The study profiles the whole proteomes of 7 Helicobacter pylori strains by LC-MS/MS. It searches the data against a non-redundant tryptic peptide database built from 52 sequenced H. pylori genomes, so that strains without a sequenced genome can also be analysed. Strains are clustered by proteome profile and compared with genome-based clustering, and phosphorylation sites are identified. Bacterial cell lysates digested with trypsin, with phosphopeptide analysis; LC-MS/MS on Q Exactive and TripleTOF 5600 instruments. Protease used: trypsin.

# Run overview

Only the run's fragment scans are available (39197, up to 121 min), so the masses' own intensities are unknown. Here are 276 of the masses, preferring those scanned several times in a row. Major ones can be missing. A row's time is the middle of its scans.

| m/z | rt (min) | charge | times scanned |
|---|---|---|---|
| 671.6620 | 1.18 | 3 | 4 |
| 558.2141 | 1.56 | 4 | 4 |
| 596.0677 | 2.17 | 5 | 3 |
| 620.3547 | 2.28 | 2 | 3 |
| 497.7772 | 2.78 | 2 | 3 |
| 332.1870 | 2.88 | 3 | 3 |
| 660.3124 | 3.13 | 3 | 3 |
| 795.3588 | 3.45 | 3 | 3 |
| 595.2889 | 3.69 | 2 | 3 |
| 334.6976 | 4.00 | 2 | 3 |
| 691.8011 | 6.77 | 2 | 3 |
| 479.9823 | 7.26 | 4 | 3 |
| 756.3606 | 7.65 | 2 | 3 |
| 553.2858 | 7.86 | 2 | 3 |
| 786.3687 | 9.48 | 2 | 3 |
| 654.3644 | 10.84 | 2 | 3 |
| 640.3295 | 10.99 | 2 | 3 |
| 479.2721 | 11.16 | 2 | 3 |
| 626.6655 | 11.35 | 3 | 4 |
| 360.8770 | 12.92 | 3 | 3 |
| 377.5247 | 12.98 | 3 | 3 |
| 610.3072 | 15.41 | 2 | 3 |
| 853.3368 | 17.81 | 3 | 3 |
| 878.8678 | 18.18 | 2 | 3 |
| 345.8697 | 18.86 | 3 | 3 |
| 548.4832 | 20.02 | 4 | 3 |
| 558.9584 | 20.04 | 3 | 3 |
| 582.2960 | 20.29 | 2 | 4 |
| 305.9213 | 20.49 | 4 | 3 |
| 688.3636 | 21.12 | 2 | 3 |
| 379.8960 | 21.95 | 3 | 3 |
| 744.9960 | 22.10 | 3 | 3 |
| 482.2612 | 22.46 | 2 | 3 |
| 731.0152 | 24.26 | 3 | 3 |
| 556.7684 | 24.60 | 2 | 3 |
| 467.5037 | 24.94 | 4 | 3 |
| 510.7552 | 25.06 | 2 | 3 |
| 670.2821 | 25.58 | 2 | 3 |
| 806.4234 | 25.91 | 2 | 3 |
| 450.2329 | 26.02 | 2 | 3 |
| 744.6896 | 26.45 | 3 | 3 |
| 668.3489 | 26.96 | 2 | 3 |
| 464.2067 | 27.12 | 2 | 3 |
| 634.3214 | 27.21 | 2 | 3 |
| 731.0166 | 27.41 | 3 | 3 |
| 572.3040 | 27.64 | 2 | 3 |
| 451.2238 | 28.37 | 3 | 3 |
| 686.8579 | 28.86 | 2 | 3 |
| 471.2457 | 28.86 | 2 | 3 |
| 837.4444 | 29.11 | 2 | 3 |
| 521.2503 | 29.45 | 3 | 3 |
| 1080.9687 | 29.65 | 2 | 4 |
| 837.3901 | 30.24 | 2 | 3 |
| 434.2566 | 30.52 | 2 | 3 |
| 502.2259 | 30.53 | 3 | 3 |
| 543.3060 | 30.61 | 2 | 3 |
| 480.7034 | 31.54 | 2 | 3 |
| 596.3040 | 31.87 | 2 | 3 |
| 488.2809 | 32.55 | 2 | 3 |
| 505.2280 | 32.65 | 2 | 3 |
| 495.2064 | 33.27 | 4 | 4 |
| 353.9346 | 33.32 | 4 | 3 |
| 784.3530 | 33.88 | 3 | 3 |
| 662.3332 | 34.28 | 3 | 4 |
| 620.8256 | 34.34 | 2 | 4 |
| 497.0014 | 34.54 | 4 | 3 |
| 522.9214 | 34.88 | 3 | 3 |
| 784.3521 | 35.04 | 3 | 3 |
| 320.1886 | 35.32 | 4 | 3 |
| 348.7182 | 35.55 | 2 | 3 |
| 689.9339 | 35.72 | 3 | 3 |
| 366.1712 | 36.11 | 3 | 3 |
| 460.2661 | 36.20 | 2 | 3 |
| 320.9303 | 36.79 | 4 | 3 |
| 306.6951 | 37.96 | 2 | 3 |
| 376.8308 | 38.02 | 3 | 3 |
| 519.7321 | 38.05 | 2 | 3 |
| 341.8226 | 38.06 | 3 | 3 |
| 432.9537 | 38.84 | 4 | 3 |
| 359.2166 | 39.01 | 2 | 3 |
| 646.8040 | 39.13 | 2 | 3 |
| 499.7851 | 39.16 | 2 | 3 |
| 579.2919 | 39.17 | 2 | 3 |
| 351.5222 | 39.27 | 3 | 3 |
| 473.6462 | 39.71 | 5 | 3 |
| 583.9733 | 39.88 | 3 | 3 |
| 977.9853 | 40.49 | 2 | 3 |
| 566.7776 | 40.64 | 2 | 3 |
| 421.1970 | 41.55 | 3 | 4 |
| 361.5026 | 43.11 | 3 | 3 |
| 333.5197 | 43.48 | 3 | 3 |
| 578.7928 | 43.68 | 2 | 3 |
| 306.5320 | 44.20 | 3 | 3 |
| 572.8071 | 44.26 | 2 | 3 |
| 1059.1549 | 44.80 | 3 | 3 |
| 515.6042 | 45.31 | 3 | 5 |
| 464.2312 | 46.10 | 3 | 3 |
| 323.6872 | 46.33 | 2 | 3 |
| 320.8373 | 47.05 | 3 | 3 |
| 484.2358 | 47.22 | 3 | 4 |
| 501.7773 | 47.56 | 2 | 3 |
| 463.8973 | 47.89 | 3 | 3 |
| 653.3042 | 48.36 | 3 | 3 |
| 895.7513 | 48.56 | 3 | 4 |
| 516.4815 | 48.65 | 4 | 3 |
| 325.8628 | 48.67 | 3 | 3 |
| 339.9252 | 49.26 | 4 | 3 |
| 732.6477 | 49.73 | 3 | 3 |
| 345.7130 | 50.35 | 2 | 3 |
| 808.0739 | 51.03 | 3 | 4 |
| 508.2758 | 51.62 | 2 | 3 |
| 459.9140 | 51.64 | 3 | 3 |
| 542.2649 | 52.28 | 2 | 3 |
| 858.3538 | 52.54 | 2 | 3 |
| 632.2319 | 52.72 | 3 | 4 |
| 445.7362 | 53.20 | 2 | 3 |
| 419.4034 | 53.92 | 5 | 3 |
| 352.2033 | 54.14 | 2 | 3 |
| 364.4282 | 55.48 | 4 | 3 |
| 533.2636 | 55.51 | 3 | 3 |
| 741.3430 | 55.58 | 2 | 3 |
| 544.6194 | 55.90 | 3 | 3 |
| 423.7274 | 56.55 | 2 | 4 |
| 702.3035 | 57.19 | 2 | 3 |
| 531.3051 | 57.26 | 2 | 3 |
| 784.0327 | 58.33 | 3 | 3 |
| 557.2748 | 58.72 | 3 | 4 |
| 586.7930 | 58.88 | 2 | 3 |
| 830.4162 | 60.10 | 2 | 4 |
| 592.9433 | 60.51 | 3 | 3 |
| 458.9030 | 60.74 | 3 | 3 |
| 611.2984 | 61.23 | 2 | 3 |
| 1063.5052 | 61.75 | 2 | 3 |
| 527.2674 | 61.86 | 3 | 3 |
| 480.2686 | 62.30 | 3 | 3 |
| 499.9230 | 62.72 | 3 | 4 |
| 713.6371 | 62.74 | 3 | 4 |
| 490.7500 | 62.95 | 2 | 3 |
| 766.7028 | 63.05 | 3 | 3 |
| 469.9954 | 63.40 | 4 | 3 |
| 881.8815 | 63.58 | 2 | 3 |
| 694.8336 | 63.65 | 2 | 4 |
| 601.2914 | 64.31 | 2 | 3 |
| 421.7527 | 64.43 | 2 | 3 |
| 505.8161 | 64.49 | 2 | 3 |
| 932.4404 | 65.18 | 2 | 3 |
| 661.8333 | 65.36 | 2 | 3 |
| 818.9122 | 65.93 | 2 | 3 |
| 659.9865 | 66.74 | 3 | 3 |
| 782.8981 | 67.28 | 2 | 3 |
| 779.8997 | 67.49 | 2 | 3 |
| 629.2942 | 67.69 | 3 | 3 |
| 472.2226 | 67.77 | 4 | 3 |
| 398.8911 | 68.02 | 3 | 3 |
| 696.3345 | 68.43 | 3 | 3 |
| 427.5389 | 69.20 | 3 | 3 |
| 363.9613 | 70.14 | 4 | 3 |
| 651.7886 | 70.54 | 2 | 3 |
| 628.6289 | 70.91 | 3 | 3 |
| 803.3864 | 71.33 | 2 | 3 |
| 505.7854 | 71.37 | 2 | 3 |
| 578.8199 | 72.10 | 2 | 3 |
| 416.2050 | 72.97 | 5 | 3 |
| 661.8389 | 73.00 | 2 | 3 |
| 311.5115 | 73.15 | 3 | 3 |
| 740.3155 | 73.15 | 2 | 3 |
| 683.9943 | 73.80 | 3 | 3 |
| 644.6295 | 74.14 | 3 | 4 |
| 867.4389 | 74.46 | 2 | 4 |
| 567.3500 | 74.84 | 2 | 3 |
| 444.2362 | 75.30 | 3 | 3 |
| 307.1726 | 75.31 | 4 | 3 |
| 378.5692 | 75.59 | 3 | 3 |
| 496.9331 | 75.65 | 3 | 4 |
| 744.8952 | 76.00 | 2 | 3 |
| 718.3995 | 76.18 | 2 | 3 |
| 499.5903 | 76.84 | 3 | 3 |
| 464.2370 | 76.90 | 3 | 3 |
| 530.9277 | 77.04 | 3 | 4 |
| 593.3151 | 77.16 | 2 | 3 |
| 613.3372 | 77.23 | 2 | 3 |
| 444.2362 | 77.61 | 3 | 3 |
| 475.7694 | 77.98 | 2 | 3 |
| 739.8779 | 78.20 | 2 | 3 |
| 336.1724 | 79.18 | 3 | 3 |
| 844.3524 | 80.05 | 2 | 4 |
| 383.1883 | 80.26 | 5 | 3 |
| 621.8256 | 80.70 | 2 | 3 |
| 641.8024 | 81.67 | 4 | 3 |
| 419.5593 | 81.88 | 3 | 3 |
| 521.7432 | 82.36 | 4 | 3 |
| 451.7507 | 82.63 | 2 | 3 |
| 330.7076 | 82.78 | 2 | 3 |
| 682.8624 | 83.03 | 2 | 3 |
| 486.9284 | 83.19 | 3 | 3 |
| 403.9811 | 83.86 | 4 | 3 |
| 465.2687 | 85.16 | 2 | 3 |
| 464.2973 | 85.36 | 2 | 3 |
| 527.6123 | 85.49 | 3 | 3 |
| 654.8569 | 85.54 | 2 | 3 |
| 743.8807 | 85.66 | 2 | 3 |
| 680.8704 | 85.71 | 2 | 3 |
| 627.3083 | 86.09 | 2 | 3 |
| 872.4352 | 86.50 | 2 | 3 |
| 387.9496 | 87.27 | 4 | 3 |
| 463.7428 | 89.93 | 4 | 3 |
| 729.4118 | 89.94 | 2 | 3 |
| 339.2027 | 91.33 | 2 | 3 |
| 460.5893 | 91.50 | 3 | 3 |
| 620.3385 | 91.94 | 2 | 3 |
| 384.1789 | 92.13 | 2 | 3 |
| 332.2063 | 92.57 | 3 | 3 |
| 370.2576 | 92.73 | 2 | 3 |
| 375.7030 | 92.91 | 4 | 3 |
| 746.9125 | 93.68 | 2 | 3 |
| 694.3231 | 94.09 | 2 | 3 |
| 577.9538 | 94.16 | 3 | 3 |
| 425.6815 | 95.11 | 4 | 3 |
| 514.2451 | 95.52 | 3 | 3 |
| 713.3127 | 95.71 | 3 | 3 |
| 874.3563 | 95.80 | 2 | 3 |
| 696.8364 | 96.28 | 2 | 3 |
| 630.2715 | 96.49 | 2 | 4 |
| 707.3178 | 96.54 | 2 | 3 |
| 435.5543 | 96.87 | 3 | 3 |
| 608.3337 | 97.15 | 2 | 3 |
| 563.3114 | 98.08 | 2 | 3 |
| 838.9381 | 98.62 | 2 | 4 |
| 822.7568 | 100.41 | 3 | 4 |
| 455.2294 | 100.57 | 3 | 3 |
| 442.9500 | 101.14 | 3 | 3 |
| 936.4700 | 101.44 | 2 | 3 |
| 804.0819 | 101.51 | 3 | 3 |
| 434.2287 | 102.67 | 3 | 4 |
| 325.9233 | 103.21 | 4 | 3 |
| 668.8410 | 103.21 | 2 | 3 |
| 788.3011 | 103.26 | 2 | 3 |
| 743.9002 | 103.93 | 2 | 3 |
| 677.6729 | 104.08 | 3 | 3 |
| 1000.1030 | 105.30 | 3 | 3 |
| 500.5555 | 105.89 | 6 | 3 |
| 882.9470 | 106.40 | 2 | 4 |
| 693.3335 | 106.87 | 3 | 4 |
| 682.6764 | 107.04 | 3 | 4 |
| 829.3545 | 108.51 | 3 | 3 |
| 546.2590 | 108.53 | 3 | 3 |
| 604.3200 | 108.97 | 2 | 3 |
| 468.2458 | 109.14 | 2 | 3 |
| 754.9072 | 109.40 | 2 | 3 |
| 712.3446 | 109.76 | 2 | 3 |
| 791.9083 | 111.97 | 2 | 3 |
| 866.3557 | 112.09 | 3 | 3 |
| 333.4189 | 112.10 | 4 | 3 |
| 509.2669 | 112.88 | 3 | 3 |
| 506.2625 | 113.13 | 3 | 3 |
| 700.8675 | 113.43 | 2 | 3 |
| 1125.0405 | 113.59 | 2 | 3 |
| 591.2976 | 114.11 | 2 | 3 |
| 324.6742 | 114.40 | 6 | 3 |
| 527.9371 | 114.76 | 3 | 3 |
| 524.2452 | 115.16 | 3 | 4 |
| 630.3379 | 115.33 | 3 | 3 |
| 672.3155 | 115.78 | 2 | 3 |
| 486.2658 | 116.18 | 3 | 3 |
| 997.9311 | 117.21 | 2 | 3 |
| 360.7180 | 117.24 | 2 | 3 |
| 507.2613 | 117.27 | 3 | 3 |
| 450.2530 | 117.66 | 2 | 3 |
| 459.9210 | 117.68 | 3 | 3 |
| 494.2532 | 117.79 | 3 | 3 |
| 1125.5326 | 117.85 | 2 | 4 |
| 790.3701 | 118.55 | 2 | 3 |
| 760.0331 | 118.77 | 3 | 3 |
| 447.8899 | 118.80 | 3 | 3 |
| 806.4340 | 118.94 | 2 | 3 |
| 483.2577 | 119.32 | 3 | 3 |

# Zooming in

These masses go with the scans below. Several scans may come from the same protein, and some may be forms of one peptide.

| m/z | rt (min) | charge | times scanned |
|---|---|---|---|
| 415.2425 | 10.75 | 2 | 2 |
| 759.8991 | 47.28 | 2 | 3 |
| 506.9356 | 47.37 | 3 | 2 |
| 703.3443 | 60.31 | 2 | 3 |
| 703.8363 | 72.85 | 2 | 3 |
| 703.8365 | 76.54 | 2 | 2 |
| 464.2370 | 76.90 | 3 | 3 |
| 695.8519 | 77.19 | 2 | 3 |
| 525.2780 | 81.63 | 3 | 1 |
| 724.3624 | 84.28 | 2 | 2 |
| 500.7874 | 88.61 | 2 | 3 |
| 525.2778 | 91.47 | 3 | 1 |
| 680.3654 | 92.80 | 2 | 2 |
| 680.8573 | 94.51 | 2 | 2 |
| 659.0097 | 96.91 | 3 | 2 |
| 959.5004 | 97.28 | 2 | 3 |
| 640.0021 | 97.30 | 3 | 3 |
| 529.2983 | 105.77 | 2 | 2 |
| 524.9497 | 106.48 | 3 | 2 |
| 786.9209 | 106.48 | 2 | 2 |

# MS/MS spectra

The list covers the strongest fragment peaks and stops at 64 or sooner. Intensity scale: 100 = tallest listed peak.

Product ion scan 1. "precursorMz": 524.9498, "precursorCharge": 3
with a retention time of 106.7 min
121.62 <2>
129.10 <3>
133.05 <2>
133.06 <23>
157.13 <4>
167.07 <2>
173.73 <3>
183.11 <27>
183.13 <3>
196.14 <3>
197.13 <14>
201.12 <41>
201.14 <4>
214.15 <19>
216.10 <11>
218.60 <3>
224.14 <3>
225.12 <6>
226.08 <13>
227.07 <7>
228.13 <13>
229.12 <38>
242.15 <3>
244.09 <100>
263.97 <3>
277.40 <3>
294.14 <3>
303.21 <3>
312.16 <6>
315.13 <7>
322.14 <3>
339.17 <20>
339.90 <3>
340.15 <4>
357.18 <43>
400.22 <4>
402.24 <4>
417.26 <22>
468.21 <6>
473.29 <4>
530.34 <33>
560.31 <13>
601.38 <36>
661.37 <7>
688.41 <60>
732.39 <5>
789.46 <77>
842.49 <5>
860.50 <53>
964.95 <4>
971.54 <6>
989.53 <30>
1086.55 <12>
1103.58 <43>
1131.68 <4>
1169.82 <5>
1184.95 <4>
Shortlist:
1) IDQLNEATSAINRK | 0.99
Fragment matches: DQ internal (244.09) | y7 (789.46) | y6 (688.41) | y8 (860.50) | b3 (357.18) | y10 (1103.58) | a2 (201.12) | b2 (229.12) | y5 (601.38) | y4 (530.34) | y9 (989.53) | y3 (417.26) | b3-H2O (339.17) | QL-CO internal (214.15) | LN internal (228.13) | y10-NH3 (1086.55) | DQ-CO internal (216.10) | NEA internal (315.13) | y8-H2O (842.49) | b3-NH3 (340.15) | QL internal (242.15) | y2 (303.21) | y1-H2O (129.10)

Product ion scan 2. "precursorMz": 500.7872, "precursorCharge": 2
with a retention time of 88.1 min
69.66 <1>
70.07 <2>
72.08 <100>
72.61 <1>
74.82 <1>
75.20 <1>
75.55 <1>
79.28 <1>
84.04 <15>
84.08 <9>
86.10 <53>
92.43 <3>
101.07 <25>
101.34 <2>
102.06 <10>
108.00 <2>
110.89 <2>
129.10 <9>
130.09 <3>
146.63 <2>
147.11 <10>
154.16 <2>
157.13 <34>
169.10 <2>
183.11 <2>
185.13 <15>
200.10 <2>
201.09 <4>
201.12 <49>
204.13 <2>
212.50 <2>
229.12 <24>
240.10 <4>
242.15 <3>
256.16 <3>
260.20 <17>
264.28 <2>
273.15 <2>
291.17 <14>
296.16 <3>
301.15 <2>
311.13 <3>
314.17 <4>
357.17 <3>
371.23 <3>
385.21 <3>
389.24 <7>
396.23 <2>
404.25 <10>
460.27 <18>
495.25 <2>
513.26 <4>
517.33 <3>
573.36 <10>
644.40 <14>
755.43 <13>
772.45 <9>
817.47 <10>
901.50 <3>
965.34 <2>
Shortlist:
1) VEQALAELK | 0.99
Fragment matches: V immonium (72.08) | L/I immonium (86.10) | a2 (201.12) | AL-CO internal (157.13) | Q immonium (101.07) | b2 (229.12) | y4 (460.27) | y2 (260.20) | E-H2O immonium (84.04) | AL internal (185.13) | y6 (644.40) | y7-NH3 (755.43) | E immonium (102.06) | y5 (573.36) | y1 (147.11) | y7 (772.45) | K-NH3 immonium (84.08) | y1-H2O (129.10) | y3 (389.24) | LAE internal (314.17) | AE internal (201.09) | y8 (901.50) | y1-NH3 (130.09) | LAE-H2O internal (296.16) | y3-H2O (371.23) | ALA internal (256.16) | b3 (357.17) | QA internal (200.10)

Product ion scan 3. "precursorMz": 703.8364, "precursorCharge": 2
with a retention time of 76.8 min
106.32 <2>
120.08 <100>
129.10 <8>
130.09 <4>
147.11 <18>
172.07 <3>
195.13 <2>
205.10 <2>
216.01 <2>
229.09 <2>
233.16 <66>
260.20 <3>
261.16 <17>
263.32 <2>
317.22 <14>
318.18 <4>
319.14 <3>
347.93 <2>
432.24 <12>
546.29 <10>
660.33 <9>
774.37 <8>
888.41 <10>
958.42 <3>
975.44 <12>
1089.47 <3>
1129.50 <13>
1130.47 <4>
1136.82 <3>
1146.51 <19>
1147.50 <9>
Shortlist:
1) LFGNSNNNNDGLK | 0.98
Fragment matches: F immonium (120.08) | a2 (233.16) | y11 (1146.51) | y1 (147.11) | b2 (261.16) | y3 (317.22) | y11-NH3 (1129.50) | y4 (432.24) | b9 (975.44) | y5 (546.29) | y8 (888.41) | y6 (660.33) | y1-H2O (129.10) | y7 (774.37) | b3 (318.18) | y1-NH3 (130.09) | GN internal (172.07) | y2 (260.20) | FGN internal (319.14) | FG internal (205.10) | NN internal (229.09)

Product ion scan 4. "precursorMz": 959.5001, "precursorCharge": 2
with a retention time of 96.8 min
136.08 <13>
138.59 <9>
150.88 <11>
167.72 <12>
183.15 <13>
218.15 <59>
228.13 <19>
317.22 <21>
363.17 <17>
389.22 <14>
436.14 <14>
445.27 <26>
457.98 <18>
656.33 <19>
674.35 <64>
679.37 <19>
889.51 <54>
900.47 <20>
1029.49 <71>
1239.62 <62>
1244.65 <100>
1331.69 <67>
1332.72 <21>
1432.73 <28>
Shortlist:
1) KTGQATSPEEPIYAQVAK | 0.90
Fragment matches: y11 (1244.65) | b10 (1029.49) | y12 (1331.69) | b7 (674.35) | b12 (1239.62) | y2 (218.15) | y8 (889.51) | y13 (1432.73) | y4 (445.27) | y3 (317.22) | y6 (679.37) | b7-H2O (656.33) | QV internal (228.13) | YAQ internal (363.17) | Y immonium (136.08)

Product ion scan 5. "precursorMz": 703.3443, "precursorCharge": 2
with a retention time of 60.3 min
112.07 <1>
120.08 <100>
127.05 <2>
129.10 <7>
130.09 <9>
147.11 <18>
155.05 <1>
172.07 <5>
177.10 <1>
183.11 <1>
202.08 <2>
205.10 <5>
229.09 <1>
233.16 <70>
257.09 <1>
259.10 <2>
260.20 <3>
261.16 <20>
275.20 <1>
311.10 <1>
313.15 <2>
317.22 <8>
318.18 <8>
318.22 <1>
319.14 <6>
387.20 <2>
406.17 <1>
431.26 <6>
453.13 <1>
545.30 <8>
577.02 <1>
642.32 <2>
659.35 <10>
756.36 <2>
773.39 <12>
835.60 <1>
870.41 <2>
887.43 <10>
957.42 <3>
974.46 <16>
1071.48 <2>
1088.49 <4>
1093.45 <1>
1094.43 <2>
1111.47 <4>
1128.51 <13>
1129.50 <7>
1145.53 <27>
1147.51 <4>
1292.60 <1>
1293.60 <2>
Shortlist:
1) LFGNSNNNNNGLK | 0.99
Fragment matches: F immonium (120.08) | a2 (233.16) | y11 (1145.53) | b2 (261.16) | y1 (147.11) | y9 (974.46) | y11-NH3 (1128.51) | y7 (773.39) | y8 (887.43) | y6 (659.35) | y1-NH3 (130.09) | y5 (545.30) | b3 (318.18) | y3 (317.22) | y1-H2O (129.10) | FGN internal (319.14) | y4 (431.26) | GN internal (172.07) | FG internal (205.10) | y10 (1088.49) | y2 (260.20) | b9-H2O (957.42) | NS internal (202.08) | y8-NH3 (870.41) | y7-NH3 (756.36) | y6-NH3 (642.32) | y7++ (387.20) | GNS internal (259.10) | NN internal (229.09) | FGNS internal (406.17) | y12 (1292.60) | FG-CO internal (177.10)

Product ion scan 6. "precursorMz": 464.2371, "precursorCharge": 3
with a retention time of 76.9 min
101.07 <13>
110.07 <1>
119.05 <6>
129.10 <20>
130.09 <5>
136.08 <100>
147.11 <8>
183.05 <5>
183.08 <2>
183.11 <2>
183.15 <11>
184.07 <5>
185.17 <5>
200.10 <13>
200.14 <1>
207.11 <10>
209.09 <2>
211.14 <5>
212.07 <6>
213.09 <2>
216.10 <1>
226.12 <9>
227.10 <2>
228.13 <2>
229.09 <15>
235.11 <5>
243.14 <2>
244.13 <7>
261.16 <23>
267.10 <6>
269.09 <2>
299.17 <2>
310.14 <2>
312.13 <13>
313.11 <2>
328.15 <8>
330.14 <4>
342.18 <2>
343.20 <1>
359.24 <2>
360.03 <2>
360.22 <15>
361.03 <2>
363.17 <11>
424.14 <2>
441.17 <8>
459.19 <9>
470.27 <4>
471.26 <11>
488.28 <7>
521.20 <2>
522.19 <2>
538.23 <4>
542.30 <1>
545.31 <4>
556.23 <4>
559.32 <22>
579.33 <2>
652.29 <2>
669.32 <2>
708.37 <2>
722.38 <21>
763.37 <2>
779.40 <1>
Shortlist:
1) NNTEPIYAQVNK | 0.99
Fragment matches: Y immonium (136.08) | y2 (261.16) | y5 (559.32) | y6 (722.38) | y1-H2O (129.10) | b2 (229.09) | y3 (360.22) | Q immonium (101.07) | AQ internal (200.10) | b3-H2O (312.13) | YAQ internal (363.17) | y4-NH3 (471.26) | PI-CO internal (183.15) | YA-CO internal (207.11) | b4 (459.19) | b4-H2O (441.17) | y1 (147.11) | TEP internal (328.15) | y4 (488.28) | y2-NH3 (244.13) | b2-NH3 (212.07) | y1-NH3 (130.09) | YA internal (235.11) | PI internal (211.14) | b5 (556.23) | b5-H2O (538.23) | b3 (330.14) | y4-H2O (470.27) | EP-H2O internal (209.09) | b3-NH3 (313.11) | EP internal (227.10) | AQV internal (299.17) | QVN internal (342.18) | TEP-H2O internal (310.14) | b6 (669.32) | b6-NH3 (652.29) | y2-H2O (243.14) | QV internal (228.13) | y3-NH3 (343.20) | QV-CO internal (200.14) | y5-NH3 (542.30) | NT internal (216.10)

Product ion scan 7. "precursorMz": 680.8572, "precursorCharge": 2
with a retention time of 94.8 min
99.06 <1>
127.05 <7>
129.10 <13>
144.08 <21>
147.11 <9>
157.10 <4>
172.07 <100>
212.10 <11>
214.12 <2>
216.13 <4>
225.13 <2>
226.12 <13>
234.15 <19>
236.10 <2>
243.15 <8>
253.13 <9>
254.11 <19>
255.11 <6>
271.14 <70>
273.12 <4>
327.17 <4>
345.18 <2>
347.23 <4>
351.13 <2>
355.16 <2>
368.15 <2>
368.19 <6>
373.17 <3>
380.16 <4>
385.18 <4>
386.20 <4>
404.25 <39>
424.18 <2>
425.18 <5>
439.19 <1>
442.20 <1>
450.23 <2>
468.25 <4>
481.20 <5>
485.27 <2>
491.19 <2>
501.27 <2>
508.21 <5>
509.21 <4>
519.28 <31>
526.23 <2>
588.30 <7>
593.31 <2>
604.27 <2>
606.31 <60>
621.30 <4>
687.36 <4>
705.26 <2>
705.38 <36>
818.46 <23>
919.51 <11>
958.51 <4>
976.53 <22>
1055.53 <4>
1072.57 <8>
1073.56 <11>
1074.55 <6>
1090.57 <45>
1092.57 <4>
Shortlist:
1) NGVNGTLVSN[+0.9840]GLSK | 0.99
Fragment matches: b2 (172.07) | b3 (271.14) | y6 (606.31) | y11 (1090.57) | y4 (404.25) | y7 (705.38) | y5 (519.28) | y8 (818.46) | y10 (976.53) | a2 (144.08) | y2 (234.15) | b3-NH3 (254.11) | y1-H2O (129.10) | y9 (919.51) | y11-H2O isotope (1073.56) | y1 (147.11) | b3-H2O (253.13) | y11-H2O (1072.57) | a3 (243.15) | y6-H2O (588.30) | NGT-H2O internal (255.11) | b5-NH3 (425.18) | y3 (347.23) | GV internal (157.10) | NGT internal (273.12) | b4 (385.18) | y2-H2O (216.13) | NGTL internal (386.20) | y7-H2O (687.36) | SN[+0.9840]GL internal (373.17) | b6-NH3 (526.23) | b4-NH3 (368.15) | y5-H2O (501.27) | VN internal (214.12)

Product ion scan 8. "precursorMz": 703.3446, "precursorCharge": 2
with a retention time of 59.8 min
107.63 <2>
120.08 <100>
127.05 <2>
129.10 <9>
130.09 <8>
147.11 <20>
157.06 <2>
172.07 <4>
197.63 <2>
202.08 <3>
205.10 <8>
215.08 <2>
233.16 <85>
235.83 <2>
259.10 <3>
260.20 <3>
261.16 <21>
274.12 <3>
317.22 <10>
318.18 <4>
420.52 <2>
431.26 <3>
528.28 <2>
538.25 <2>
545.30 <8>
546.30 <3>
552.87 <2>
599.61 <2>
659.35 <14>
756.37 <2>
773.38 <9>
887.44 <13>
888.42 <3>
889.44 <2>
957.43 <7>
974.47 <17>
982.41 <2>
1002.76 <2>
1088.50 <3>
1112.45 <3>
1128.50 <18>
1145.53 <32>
Same precursor as scan 5. Shared peaks include that scan's y4, y5, y6, y7, y8, y9, y10 and y11.
Shortlist:
1) LFGNSNNNNNGLK | 0.99
Fragment matches: F immonium (120.08) | a2 (233.16) | y11 (1145.53) | b2 (261.16) | y1 (147.11) | y9 (974.47) | y6 (659.35) | y8 (887.44) | y3 (317.22) | y1-H2O (129.10) | y7 (773.38) | FG internal (205.10) | y5 (545.30) | y1-NH3 (130.09) | b3 (318.18) | GN internal (172.07) | NS internal (202.08) | y4 (431.26) | y10 (1088.50) | GNS internal (259.10) | y2 (260.20) | y7-NH3 (756.37) | y5-NH3 (528.28)

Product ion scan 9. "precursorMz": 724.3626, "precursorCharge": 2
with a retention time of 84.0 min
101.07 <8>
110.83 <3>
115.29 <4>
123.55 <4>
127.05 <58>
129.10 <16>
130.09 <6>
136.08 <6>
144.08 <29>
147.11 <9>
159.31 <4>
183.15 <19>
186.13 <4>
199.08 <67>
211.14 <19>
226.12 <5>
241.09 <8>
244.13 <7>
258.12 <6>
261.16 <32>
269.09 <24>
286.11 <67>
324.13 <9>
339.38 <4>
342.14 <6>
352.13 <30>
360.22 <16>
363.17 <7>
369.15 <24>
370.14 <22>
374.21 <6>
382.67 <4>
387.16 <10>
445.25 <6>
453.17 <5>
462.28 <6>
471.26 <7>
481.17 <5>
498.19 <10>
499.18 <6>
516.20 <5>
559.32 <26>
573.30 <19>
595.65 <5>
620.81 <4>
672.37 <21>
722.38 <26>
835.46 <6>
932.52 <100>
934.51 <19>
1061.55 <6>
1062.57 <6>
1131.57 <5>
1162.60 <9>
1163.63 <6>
Relative to scan 6, the neutral mass is about 57.02 Da heavier. Shared peaks include that scan's y1, y2, y3, y5 and y6. Moved by the same mass: scan 6's b2 to 286.11, b3 to 387.16, b4 to 516.20.
Shortlist:
1) [+57.0215]-NNTEPIYAQVNK | 0.60
Fragment matches: y8 (932.52) | b2 (286.11) | y2 (261.16) | a1 (144.08) | y5 (559.32) | y6 (722.38) | b3-H2O (369.15) | b2-NH3 (269.09) | b3-NH3 (370.14) | PIYAQV internal (672.37) | y10-NH3++ (573.30) | PI-CO internal (183.15) | PI internal (211.14) | y1-H2O (129.10) | y3 (360.22) | b3 (387.16) | b4-H2O (498.19) | y10 (1162.60) | y1 (147.11) | Q immonium (101.07) | y2-NH3 (244.13) | y4-NH3 (471.26) | YAQ internal (363.17) | Y immonium (136.08) | y7 (835.46) | PIY internal (374.21) | y9 (1061.55) | a2 (258.12) | b4-NH3 (499.18) | y1-NH3 (130.09) | b4 (516.20)

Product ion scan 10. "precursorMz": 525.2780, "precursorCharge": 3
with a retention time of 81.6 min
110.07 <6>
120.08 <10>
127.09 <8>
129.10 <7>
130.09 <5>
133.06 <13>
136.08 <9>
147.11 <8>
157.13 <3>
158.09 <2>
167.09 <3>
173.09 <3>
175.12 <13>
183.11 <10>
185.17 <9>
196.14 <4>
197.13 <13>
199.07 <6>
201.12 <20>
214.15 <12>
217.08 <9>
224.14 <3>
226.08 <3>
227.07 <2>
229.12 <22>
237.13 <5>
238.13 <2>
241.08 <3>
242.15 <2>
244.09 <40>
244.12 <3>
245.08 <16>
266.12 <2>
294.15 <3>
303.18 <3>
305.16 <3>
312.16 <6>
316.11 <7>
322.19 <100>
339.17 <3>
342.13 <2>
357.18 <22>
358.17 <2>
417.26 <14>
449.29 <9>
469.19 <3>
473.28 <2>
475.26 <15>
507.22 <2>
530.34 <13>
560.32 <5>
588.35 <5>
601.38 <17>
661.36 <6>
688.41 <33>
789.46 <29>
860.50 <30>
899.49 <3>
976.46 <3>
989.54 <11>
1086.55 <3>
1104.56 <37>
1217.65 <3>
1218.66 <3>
Shortlist:
1) IDQLDEATSAINRK | 0.99
Fragment matches: y10 (1104.56) | y6 (688.41) | y8 (860.50) | y7 (789.46) | b3 (357.18) | b2 (229.12) | a2 (201.12) | y5 (601.38) | y3 (417.26) | y4 (530.34) | y9 (989.54) | y1 (147.11) | y1-H2O (129.10) | DEA internal (316.11) | y1-NH3 (130.09) | y11 isotope (1218.66) | y11 (1217.65) | y10-H2O (1086.55) | b3-H2O (339.17)

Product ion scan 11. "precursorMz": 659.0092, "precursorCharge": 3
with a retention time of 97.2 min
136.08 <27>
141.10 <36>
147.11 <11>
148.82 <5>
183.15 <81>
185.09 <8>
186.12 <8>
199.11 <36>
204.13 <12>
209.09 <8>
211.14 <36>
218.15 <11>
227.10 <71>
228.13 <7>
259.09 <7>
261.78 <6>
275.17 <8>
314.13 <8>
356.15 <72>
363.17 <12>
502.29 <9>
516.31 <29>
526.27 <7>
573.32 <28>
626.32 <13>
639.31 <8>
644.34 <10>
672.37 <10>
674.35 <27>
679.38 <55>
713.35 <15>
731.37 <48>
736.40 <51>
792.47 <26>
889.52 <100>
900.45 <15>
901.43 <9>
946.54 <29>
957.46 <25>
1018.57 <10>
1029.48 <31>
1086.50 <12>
Against scan 4, the neutral mass is about 57.02 Da heavier. Recurring here: scan 4's y2, y6 and y8. Moved by the same mass: scan 4's b7 to 731.37, b10 to 1086.50.
Shortlist:
1) [+57.0215]-KTGQATSPEEPIYAQVAK | 0.50
2) K[+57.0215]TGQATSPEEPIYAQVAK | 0.35
Fragment matches (first sequence): y8 (889.52) | PEE internal (356.15) | y6 (679.38) | b7 (731.37) | y5 (516.31) | Y immonium (136.08) | y7 (792.47) | b9 (957.46) | b7-H2O (713.35) | b6-H2O (626.32) | b10 (1086.50) | YAQ internal (363.17) | y1 (147.11) | y2 (218.15) | y9 (1018.57) | PIYAQV internal (672.37) | b6 (644.34) | b1 (186.12) | b5-NH3 (526.27)

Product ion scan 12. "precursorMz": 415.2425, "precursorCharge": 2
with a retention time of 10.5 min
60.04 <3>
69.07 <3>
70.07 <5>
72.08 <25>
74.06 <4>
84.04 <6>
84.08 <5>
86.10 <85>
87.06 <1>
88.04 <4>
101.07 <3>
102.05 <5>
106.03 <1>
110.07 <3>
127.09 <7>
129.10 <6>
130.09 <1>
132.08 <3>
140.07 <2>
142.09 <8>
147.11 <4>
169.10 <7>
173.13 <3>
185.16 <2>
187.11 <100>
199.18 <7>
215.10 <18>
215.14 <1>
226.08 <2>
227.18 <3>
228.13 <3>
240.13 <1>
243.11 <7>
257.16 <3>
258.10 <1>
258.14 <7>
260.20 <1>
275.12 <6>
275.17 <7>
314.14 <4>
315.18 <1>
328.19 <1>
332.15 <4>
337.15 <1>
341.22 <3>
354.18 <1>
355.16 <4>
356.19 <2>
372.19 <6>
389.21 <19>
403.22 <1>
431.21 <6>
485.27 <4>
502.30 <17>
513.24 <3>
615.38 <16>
Shortlist:
1) DVIINQK | 0.50
2) DVILNQK | 0.50
Fragment matches (first sequence): a2 (187.11) | L/I immonium (86.10) | V immonium (72.08) | y3 (389.21) | b2 (215.10) | y4 (502.30) | y5 (615.38) | II-CO internal (199.18) | y2-NH3 (258.14) | NQ internal (243.11) | y2 (275.17) | y3-NH3 (372.19) | y1-H2O (129.10) | Q-NH3 immonium (84.04) | K-NH3 immonium (84.08) | a1 (88.04) | y1 (147.11) | y4-NH3 (485.27) | II internal (227.18) | IN internal (228.13) | Q immonium (101.07) | IIN internal (341.22) | y2-H2O (257.16) | INQ internal (356.19) | b3 (328.19) | y1-NH3 (130.09) | N immonium (87.06)

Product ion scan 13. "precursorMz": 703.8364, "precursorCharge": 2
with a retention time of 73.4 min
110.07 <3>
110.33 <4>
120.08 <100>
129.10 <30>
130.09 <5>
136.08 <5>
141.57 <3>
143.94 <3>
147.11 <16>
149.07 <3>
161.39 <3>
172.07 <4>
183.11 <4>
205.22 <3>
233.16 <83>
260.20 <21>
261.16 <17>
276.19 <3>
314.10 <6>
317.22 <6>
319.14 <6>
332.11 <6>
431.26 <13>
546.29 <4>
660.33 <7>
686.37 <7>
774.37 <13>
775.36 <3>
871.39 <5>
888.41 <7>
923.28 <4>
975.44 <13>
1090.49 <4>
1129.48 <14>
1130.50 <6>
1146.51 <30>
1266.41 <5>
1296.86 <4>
Shortlist:
1) LFGNSNNNDNGLK | 0.90
2) LFGNSNNNNDGLK | 0.05
Fragment matches (first sequence): F immonium (120.08) | a2 (233.16) | y1-H2O (129.10) | y11 (1146.51) | y2 (260.20) | b2 (261.16) | y1 (147.11) | y7 (774.37) | y9 (975.44) | y4 (431.26) | y8 (888.41) | y6 (660.33) | FGN internal (319.14) | y3 (317.22) | y8-NH3 (871.39) | y1-NH3 (130.09) | GN internal (172.07) | y5 (546.29)

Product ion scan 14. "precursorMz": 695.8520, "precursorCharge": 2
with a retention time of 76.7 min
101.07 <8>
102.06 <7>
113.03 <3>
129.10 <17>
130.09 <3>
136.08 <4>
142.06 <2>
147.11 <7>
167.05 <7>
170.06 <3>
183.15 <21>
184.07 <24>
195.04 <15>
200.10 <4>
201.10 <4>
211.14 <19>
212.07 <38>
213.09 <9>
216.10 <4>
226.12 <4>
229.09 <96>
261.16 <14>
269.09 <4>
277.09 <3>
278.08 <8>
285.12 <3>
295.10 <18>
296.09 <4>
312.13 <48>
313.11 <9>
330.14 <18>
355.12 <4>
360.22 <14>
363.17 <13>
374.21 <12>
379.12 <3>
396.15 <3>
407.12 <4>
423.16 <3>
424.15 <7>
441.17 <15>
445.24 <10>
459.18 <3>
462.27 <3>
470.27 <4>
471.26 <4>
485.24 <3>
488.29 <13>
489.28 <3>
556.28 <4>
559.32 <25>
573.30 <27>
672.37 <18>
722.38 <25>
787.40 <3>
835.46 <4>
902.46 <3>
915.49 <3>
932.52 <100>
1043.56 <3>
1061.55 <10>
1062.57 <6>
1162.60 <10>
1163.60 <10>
The same neutral mass as scan 6, in a different charge state and at about the same time. Shared peaks include scan 6's b3, b4, y1, y2, y3, y4, y5 and y6.
Shortlist:
1) NNTEPIYAQVNK | 0.99
Fragment matches: y8 (932.52) | b2 (229.09) | b3-H2O (312.13) | b2-NH3 (212.07) | y10-NH3++ (573.30) | y6 (722.38) | y5 (559.32) | PI-CO internal (183.15) | PI internal (211.14) | PIYAQV internal (672.37) | b3 (330.14) | y1-H2O (129.10) | b4-H2O (441.17) | y2 (261.16) | y3 (360.22) | y4 (488.29) | YAQ internal (363.17) | PIY internal (374.21) | PIYA internal (445.24) | y9 (1061.55) | y10 isotope (1163.60) | y10 (1162.60) | b3-NH3 (313.11) | Q immonium (101.07) | y1 (147.11) | E immonium (102.06) | y7 (835.46) | AQ internal (200.10) | NT internal (216.10) | a2 (201.10) | y4-NH3 (471.26) | Y immonium (136.08) | y4-H2O (470.27) | y9-H2O (1043.56) | y8-NH3 (915.49) | b4 (459.18) | y1-NH3 (130.09)

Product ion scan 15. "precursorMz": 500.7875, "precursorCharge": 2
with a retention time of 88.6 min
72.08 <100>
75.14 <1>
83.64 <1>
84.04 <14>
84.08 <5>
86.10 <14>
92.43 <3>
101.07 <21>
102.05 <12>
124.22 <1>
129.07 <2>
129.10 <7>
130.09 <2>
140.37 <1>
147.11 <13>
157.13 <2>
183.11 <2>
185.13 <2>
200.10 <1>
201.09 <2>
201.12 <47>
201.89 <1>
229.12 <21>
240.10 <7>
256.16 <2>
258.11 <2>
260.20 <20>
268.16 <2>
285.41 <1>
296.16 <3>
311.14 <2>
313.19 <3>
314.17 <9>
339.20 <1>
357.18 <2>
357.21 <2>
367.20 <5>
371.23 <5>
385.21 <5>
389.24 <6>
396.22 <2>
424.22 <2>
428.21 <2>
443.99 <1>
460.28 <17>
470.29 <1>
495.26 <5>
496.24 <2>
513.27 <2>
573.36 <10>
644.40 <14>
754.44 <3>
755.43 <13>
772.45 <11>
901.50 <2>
Same precursor as scan 2. Shared peaks include that scan's y1, y2, y3, y4, y5, y6, y7 and y8.
Shortlist:
1) VEQALAELK | 0.99
Fragment matches: V immonium (72.08) | a2 (201.12) | b2 (229.12) | Q immonium (101.07) | y2 (260.20) | y4 (460.28) | E-H2O immonium (84.04) | y6 (644.40) | L/I immonium (86.10) | y1 (147.11) | y7-NH3 (755.43) | E immonium (102.05) | y7 (772.45) | y5 (573.36) | LAE internal (314.17) | EQ-H2O internal (240.10) | y1-H2O (129.10) | y3 (389.24) | ALAE internal (385.21) | y3-H2O (371.23) | K-NH3 immonium (84.08) | LAE-H2O internal (296.16) | y7-H2O (754.44) | QAL internal (313.19) | y8 (901.50) | AL internal (185.13) | AE internal (201.09) | y1-NH3 (130.09) | b3 (357.18) | b4 (428.21) | ALA internal (256.16) | AL-CO internal (157.13) | EQ internal (258.11) | QA internal (200.10)

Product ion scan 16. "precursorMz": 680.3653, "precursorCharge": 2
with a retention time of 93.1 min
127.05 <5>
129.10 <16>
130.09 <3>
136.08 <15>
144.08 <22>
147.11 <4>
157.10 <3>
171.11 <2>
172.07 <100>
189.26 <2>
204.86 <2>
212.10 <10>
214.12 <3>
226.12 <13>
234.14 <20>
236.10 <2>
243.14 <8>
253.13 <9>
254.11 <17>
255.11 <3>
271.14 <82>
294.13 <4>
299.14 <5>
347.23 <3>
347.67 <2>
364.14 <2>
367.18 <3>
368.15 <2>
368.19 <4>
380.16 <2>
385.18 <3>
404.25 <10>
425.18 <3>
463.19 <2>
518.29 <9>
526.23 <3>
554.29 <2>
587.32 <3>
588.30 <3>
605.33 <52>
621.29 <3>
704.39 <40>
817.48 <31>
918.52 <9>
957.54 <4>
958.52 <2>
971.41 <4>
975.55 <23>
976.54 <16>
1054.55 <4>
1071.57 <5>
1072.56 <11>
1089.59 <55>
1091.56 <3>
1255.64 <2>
Compared with scan 7, this peptide measures about 0.98 Da lighter. The peaks in common include scan 7's b2, b3, b4, y1, y2, y3 and y4. Shifted by that mass: that scan's y5 to 518.29, y6 to 605.33, y7 to 704.39, y8 to 817.48, y9 to 918.52.
Shortlist:
1) NGVNGTLVSNGLSK | 0.99
Fragment matches: b2 (172.07) | b3 (271.14) | y11 (1089.59) | y6 (605.33) | y7 (704.39) | y8 (817.48) | y10 (975.55) | a2 (144.08) | y2 (234.14) | b3-NH3 (254.11) | y1-H2O (129.10) | y11-NH3 (1072.56) | y4 (404.25) | y5 (518.29) | y9 (918.52) | b3-H2O (253.13) | a3 (243.14) | y11-H2O (1071.57) | y10-H2O (957.54) | y1 (147.11) | b6-NH3 (526.23) | b4 (385.18) | b4-H2O (367.18) | GV internal (157.10) | y1-NH3 (130.09) | y6-H2O (587.32) | y3 (347.23) | VN internal (214.12) | b5-NH3 (425.18) | y6-NH3 (588.30) | b4-NH3 (368.15) | y10-NH3 (958.52) | GL internal (171.11)

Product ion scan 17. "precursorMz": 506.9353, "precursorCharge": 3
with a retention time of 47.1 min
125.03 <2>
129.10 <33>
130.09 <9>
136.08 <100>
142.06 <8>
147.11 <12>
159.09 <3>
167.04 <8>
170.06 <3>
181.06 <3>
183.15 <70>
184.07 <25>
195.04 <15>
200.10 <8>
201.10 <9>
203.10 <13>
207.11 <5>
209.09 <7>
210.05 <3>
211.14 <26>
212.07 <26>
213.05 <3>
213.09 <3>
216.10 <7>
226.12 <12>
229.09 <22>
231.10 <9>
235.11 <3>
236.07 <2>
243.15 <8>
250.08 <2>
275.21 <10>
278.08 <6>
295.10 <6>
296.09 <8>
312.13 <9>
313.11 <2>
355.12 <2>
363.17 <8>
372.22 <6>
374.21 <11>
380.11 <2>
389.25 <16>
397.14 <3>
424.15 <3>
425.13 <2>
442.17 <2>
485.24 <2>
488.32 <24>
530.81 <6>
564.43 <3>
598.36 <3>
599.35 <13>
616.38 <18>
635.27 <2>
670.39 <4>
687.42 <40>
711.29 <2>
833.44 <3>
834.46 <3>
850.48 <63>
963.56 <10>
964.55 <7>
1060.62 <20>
Compared with scan 6, this peptide measures about 128.09 Da heavier. Shared peaks include that scan's b2 and y1. Moved by the same mass: that scan's y2 to 389.25 (y3 here), y3 to 488.32 (y4 here), y4 to 616.38 (y5 here), y5 to 687.42 (y6 here), y6 to 850.48 (y7 here).
Shortlist:
1) NNTEPIYAQVNKK | 0.99
Fragment matches: Y immonium (136.08) | PI-CO internal (183.15) | y7 (850.48) | y6 (687.42) | y1-H2O (129.10) | PI internal (211.14) | b2-NH3 (212.07) | y4 (488.32) | b2 (229.09) | y9 (1060.62) | y5 (616.38) | y3 (389.25) | TE-CO internal (203.10) | y5-NH3 (599.35) | y1 (147.11) | PIY internal (374.21) | y2 (275.21) | y8 (963.56) | TE internal (231.10) | b3-H2O (312.13) | y1-NH3 (130.09) | a2 (201.10) | NK internal (243.15) | YAQ internal (363.17) | AQ internal (200.10) | NT internal (216.10) | y3-NH3 (372.22) | y9++ (530.81) | YA-CO internal (207.11) | y6-NH3 (670.39) | TE-H2O internal (213.09) | YA internal (235.11) | b3-NH3 (313.11)

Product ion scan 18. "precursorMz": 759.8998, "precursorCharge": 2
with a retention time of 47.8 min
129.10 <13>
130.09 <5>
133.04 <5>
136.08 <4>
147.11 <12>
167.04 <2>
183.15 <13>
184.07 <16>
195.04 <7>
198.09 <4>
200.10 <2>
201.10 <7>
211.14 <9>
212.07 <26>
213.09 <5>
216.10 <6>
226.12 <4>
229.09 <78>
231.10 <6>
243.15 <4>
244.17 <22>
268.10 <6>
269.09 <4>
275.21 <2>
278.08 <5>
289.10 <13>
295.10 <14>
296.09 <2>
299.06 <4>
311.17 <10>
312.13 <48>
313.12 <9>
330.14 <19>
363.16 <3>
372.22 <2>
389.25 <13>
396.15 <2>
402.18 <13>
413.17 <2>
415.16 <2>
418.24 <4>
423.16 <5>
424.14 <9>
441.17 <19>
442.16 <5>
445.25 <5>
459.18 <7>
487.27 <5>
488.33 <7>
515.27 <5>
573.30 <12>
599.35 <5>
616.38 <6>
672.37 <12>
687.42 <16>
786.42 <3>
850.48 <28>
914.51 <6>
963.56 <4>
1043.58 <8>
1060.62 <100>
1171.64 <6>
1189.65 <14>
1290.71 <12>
Same neutral mass as scan 17, in a different charge state. Recurring here: scan 17's y1, y2, y3, y5, y6, y7, y8 and y9.
Shortlist:
1) NNTEPIYAQVNKK | 0.99
Fragment matches: y9 (1060.62) | b2 (229.09) | b3-H2O (312.13) | y7 (850.48) | b2-NH3 (212.07) | b3 (330.14) | b4-H2O (441.17) | y6 (687.42) | y10 (1189.65) | PI-CO internal (183.15) | y1-H2O (129.10) | y3 (389.25) | PIYAQ internal (573.30) | y1 (147.11) | PIYAQV internal (672.37) | y11 (1290.71) | PI internal (211.14) | b3-NH3 (313.12) | y9-NH3 (1043.58) | b4 (459.18) | a2 (201.10) | y5 (616.38) | NT internal (216.10) | TE internal (231.10) | y10-H2O (1171.64) | y5-NH3 (599.35) | y1-NH3 (130.09) | TE-H2O internal (213.09) | PIYA internal (445.25) | y8 (963.56) | NK internal (243.15) | NT-H2O internal (198.09) | Y immonium (136.08) | YAQ internal (363.16) | AQ internal (200.10) | y2 (275.21) | y3-NH3 (372.22)

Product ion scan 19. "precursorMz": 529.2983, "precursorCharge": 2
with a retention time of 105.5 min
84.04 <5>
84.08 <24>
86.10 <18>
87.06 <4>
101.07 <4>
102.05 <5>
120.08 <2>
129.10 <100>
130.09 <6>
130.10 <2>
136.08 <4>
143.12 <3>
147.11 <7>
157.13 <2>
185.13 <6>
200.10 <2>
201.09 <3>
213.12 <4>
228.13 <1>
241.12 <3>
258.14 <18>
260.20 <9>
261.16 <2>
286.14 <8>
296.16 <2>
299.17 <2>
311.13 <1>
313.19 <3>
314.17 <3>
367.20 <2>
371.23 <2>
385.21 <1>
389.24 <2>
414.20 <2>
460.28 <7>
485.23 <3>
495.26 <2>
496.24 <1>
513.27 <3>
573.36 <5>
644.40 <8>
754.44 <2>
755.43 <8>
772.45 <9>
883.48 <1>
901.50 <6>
Compared with scan 15, this peptide measures about 57.02 Da heavier. Recurring here: that scan's y1, y2, y3, y4, y5, y6, y7 and y8. Shifted by that mass: scan 15's b2 to 286.14, b3 to 414.20, b4 to 485.23.
Shortlist:
1) [+57.0215]-VEQALAELK | 0.85
Fragment matches: a1 (129.10) | K-NH3 immonium (84.08) | a2 (258.14) | L/I immonium (86.10) | y7 (772.45) | y2 (260.20) | b2 (286.14) | y7-NH3 (755.43) | y6 (644.40) | y4 (460.28) | y1 (147.11) | AL internal (185.13) | y8 (901.50) | y1-NH3 (130.09) | E-H2O immonium (84.04) | E immonium (102.05) | y5 (573.36) | Q immonium (101.07) | LAE internal (314.17) | AE internal (201.09) | b4 (485.23) | QAL internal (313.19) | y3-H2O (371.23) | y3 (389.24) | b3 (414.20) | y7-H2O (754.44) | LAE-H2O internal (296.16) | QA internal (200.10) | AL-CO internal (157.13) | ALAE internal (385.21) | y8-H2O (883.48)

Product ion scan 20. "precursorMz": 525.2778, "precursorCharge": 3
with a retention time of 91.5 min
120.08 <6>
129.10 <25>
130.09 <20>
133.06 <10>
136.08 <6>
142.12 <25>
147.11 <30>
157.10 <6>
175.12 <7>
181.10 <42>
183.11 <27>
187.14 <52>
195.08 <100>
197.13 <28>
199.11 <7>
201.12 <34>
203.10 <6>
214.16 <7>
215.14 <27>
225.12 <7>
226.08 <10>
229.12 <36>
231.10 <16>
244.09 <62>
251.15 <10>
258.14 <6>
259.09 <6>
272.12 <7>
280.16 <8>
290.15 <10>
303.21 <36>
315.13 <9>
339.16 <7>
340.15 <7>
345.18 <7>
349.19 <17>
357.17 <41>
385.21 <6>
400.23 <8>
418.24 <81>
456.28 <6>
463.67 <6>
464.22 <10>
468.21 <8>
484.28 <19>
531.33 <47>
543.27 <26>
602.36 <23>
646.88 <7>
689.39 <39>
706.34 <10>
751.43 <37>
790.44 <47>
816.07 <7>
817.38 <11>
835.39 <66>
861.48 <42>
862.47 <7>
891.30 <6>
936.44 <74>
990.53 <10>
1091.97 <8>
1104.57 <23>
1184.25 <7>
Shortlist:
1) IDQLNEATSAIDRK | 0.99
Fragment matches: y3 (418.24) | y7 (790.44) | y4 (531.33) | y8 (861.48) | b3 (357.17) | y6 (689.39) | b2 (229.12) | y2 (303.21) | a2 (201.12) | y1 (147.11) | y1-H2O (129.10) | y5 (602.36) | y10 (1104.57) | y1-NH3 (130.09) | y9 (990.53) | NEA internal (315.13) | y3-H2O (400.23) | b3-H2O (339.16) | b3-NH3 (340.15)
Probably mixed in: ITEELDAMK (2+), giving b2 (215.14) | y3 (349.19) | y4 (464.22) | y6 (706.34) | y7 (835.39) | y8 (936.44)

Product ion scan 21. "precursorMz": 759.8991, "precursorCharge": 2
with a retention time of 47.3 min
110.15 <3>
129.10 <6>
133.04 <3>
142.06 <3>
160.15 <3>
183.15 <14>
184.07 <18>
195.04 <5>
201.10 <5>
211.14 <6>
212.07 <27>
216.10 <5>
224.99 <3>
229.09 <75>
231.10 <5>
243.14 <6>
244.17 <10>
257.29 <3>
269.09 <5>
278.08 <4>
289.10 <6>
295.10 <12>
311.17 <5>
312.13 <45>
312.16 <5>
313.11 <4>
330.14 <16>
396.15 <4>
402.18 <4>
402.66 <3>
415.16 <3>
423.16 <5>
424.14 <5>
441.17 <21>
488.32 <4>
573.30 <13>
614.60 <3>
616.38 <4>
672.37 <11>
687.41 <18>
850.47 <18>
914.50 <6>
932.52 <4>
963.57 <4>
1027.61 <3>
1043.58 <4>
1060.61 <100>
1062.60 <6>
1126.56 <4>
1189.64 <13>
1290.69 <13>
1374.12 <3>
Same neutral mass as scan 17, in a different charge state and at about the same time. Recurring here: scan 17's b2, y4, y5, y6, y7, y8 and y9.
Shortlist:
1) NNTEPIYAQVNKK | 0.99
Fragment matches: y9 (1060.61) | b2 (229.09) | b3-H2O (312.13) | b2-NH3 (212.07) | b4-H2O (441.17) | y6 (687.41) | y7 (850.47) | b3 (330.14) | PI-CO internal (183.15) | PIYAQ internal (573.30) | y10 (1189.64) | y11 (1290.69) | PIYAQV internal (672.37) | y1-H2O (129.10) | NK internal (243.14) | PI internal (211.14) | a2 (201.10) | TE internal (231.10) | NT internal (216.10) | y5 (616.38) | y4 (488.32) | y8 (963.57) | y9-NH3 (1043.58) | b3-NH3 (313.11)

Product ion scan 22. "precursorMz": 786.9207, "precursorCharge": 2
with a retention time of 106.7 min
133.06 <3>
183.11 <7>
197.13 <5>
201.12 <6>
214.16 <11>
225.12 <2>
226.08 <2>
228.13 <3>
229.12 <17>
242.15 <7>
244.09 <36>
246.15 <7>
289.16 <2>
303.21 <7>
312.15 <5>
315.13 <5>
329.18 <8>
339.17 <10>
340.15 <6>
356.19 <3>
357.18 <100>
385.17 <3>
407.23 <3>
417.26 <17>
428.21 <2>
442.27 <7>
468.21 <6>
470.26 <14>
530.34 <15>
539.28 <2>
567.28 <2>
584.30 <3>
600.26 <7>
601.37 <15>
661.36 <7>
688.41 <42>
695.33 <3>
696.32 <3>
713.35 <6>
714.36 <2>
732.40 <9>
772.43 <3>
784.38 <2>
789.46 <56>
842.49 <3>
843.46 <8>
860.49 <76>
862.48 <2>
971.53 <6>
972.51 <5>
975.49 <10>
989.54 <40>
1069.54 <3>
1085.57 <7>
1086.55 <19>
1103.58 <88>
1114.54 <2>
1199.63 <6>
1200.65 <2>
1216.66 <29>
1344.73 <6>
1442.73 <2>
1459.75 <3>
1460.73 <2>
The same neutral mass as scan 1, at another charge and at about the same time. Recurring here: that scan's y3, y4, y5, y6, y7, y8, y9 and y10.
Shortlist:
1) IDQLNEATSAINRK | 0.99
Fragment matches: b3 (357.18) | y10 (1103.58) | y8 (860.49) | y7 (789.46) | y6 (688.41) | y9 (989.54) | DQ internal (244.09) | y11 (1216.66) | y10-NH3 (1086.55) | b2 (229.12) | y3 (417.26) | y5 (601.37) | y4 (530.34) | b4 (470.26) | QL-CO internal (214.16) | b3-H2O (339.17) | y8-NH3 (843.46) | a3 (329.18) | y2 (303.21) | QL internal (242.15) | a4 (442.27) | y10-H2O (1085.57) | y11-NH3 (1199.63) | y12 (1344.73) | b3-NH3 (340.15) | y9-H2O (971.53) | a2 (201.12) | b6 (713.35) | NEA internal (315.13) | y9-NH3 (972.51) | b6-NH3 (696.32) | y13 (1459.75) | y7-NH3 (772.43) | LN internal (228.13) | b6-H2O (695.33) | b5 (584.30) | y8-H2O (842.49) | QLN internal (356.19) | LNEA internal (428.21) | b5-NH3 (567.28) | y13-NH3 (1442.73) | b7 (784.38)

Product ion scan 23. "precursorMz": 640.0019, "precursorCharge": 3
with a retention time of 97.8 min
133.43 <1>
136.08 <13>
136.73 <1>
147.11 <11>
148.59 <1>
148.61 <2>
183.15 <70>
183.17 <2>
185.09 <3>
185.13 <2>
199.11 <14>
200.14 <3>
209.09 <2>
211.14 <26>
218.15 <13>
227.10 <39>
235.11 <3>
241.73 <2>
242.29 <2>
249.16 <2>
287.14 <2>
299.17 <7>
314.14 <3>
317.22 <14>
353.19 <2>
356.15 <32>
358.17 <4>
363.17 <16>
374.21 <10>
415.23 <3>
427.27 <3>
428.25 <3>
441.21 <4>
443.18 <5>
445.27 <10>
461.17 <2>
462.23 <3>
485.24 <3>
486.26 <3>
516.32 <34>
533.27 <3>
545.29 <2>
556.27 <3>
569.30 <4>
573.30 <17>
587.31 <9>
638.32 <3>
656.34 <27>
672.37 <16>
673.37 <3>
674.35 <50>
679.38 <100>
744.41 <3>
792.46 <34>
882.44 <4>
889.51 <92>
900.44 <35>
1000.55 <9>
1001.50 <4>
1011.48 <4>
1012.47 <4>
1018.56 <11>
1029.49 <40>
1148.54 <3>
Same neutral mass as scan 4, in a different charge state. The peaks in common include scan 4's b7, b10, y2, y3, y4, y6 and y8.
Shortlist:
1) KTGQATSPEEPIYAQVAK | 0.98
Fragment matches: y6 (679.38) | y8 (889.51) | PI-CO internal (183.15) | b7 (674.35) | b10 (1029.49) | PE internal (227.10) | b9 (900.44) | y5 (516.32) | y7 (792.46) | PEE internal (356.15) | b7-H2O (656.34) | PI internal (211.14) | PIYAQ internal (573.30) | PIYAQV internal (672.37) | YAQ internal (363.17) | PE-CO internal (199.11) | y3 (317.22) | Y immonium (136.08) | y2 (218.15) | y9 (1018.56) | y1 (147.11) | PIY internal (374.21) | y4 (445.27) | y9-H2O (1000.55) | b6 (587.31) | AQV internal (299.17) | SPEE internal (443.18) | b9-H2O (882.44) | TGQA internal (358.17) | b10-H2O isotope (1012.47) | b10-H2O (1011.48) | b6-H2O (569.30) | SPE internal (314.14) | y2-H2O (200.14) | b5 (486.26) | y4-NH3 (428.25) | YAQV internal (462.23) | y4-H2O (427.27) | b4 (415.23) | SP internal (185.09) | YA internal (235.11) | TGQ internal (287.14) | PE-H2O internal (209.09)

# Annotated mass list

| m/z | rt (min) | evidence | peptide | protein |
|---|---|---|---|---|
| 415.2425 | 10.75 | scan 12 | DVIINQK (I or L uncertain) | cagA |
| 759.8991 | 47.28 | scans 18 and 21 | NNTEPIYAQVNKK | cagA |
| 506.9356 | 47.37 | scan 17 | NNTEPIYAQVNKK | cagA |
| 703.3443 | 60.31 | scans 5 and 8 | LFGNSNNNNNGLK | cagA |
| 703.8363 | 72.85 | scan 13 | LFGNSNNNDNGLK | cagA (or a close relative) |
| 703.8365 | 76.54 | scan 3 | LFGNSNNNNDGLK | cagA (or a close relative) |
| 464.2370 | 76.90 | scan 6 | NNTEPIYAQVNK | cagA |
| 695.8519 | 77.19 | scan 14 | NNTEPIYAQVNK | cagA |
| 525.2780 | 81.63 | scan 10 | IDQLDEATSAINRK | cagA (or a close relative) |
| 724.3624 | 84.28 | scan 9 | [+57.0215]-NNTEPIYAQVNK (uncertain) | cagA, if the peptide is right |
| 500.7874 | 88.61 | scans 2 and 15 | VEQALAELK | cagA |
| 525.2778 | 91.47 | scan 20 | IDQLNEATSAIDRK | cagA (or a close relative) |
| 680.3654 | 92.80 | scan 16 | NGVNGTLVSNGLSK | cagA |
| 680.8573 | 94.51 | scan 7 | NGVNGTLVSN[+0.9840]GLSK | cagA |
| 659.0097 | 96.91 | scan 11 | [+57.0215]-KTGQATSPEEPIYAQVAK (site uncertain) | cagA |
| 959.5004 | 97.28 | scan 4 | KTGQATSPEEPIYAQVAK | cagA |
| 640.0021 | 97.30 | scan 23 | KTGQATSPEEPIYAQVAK | cagA |
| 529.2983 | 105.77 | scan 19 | [+57.0215]-VEQALAELK | cagA |
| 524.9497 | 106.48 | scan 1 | IDQLNEATSAINRK | cagA |
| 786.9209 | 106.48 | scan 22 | IDQLNEATSAINRK | cagA |

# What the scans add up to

- Scans 1, 2, 3, 4, 5, 6, 7, 8, 10, 11, 12, 13, 14, 15, 16, 17, 18, 19, 20, 21, 22 and 23: 12 peptides of Cag pathogenicity island protein (cagA, Q9RF16). These scans cover residues 774-780, 804-812, 830-843, 864-907 and 913-926 of its 1173 residues. 4 of the peptides could also come from a close relative. Scan 9 may belong here too.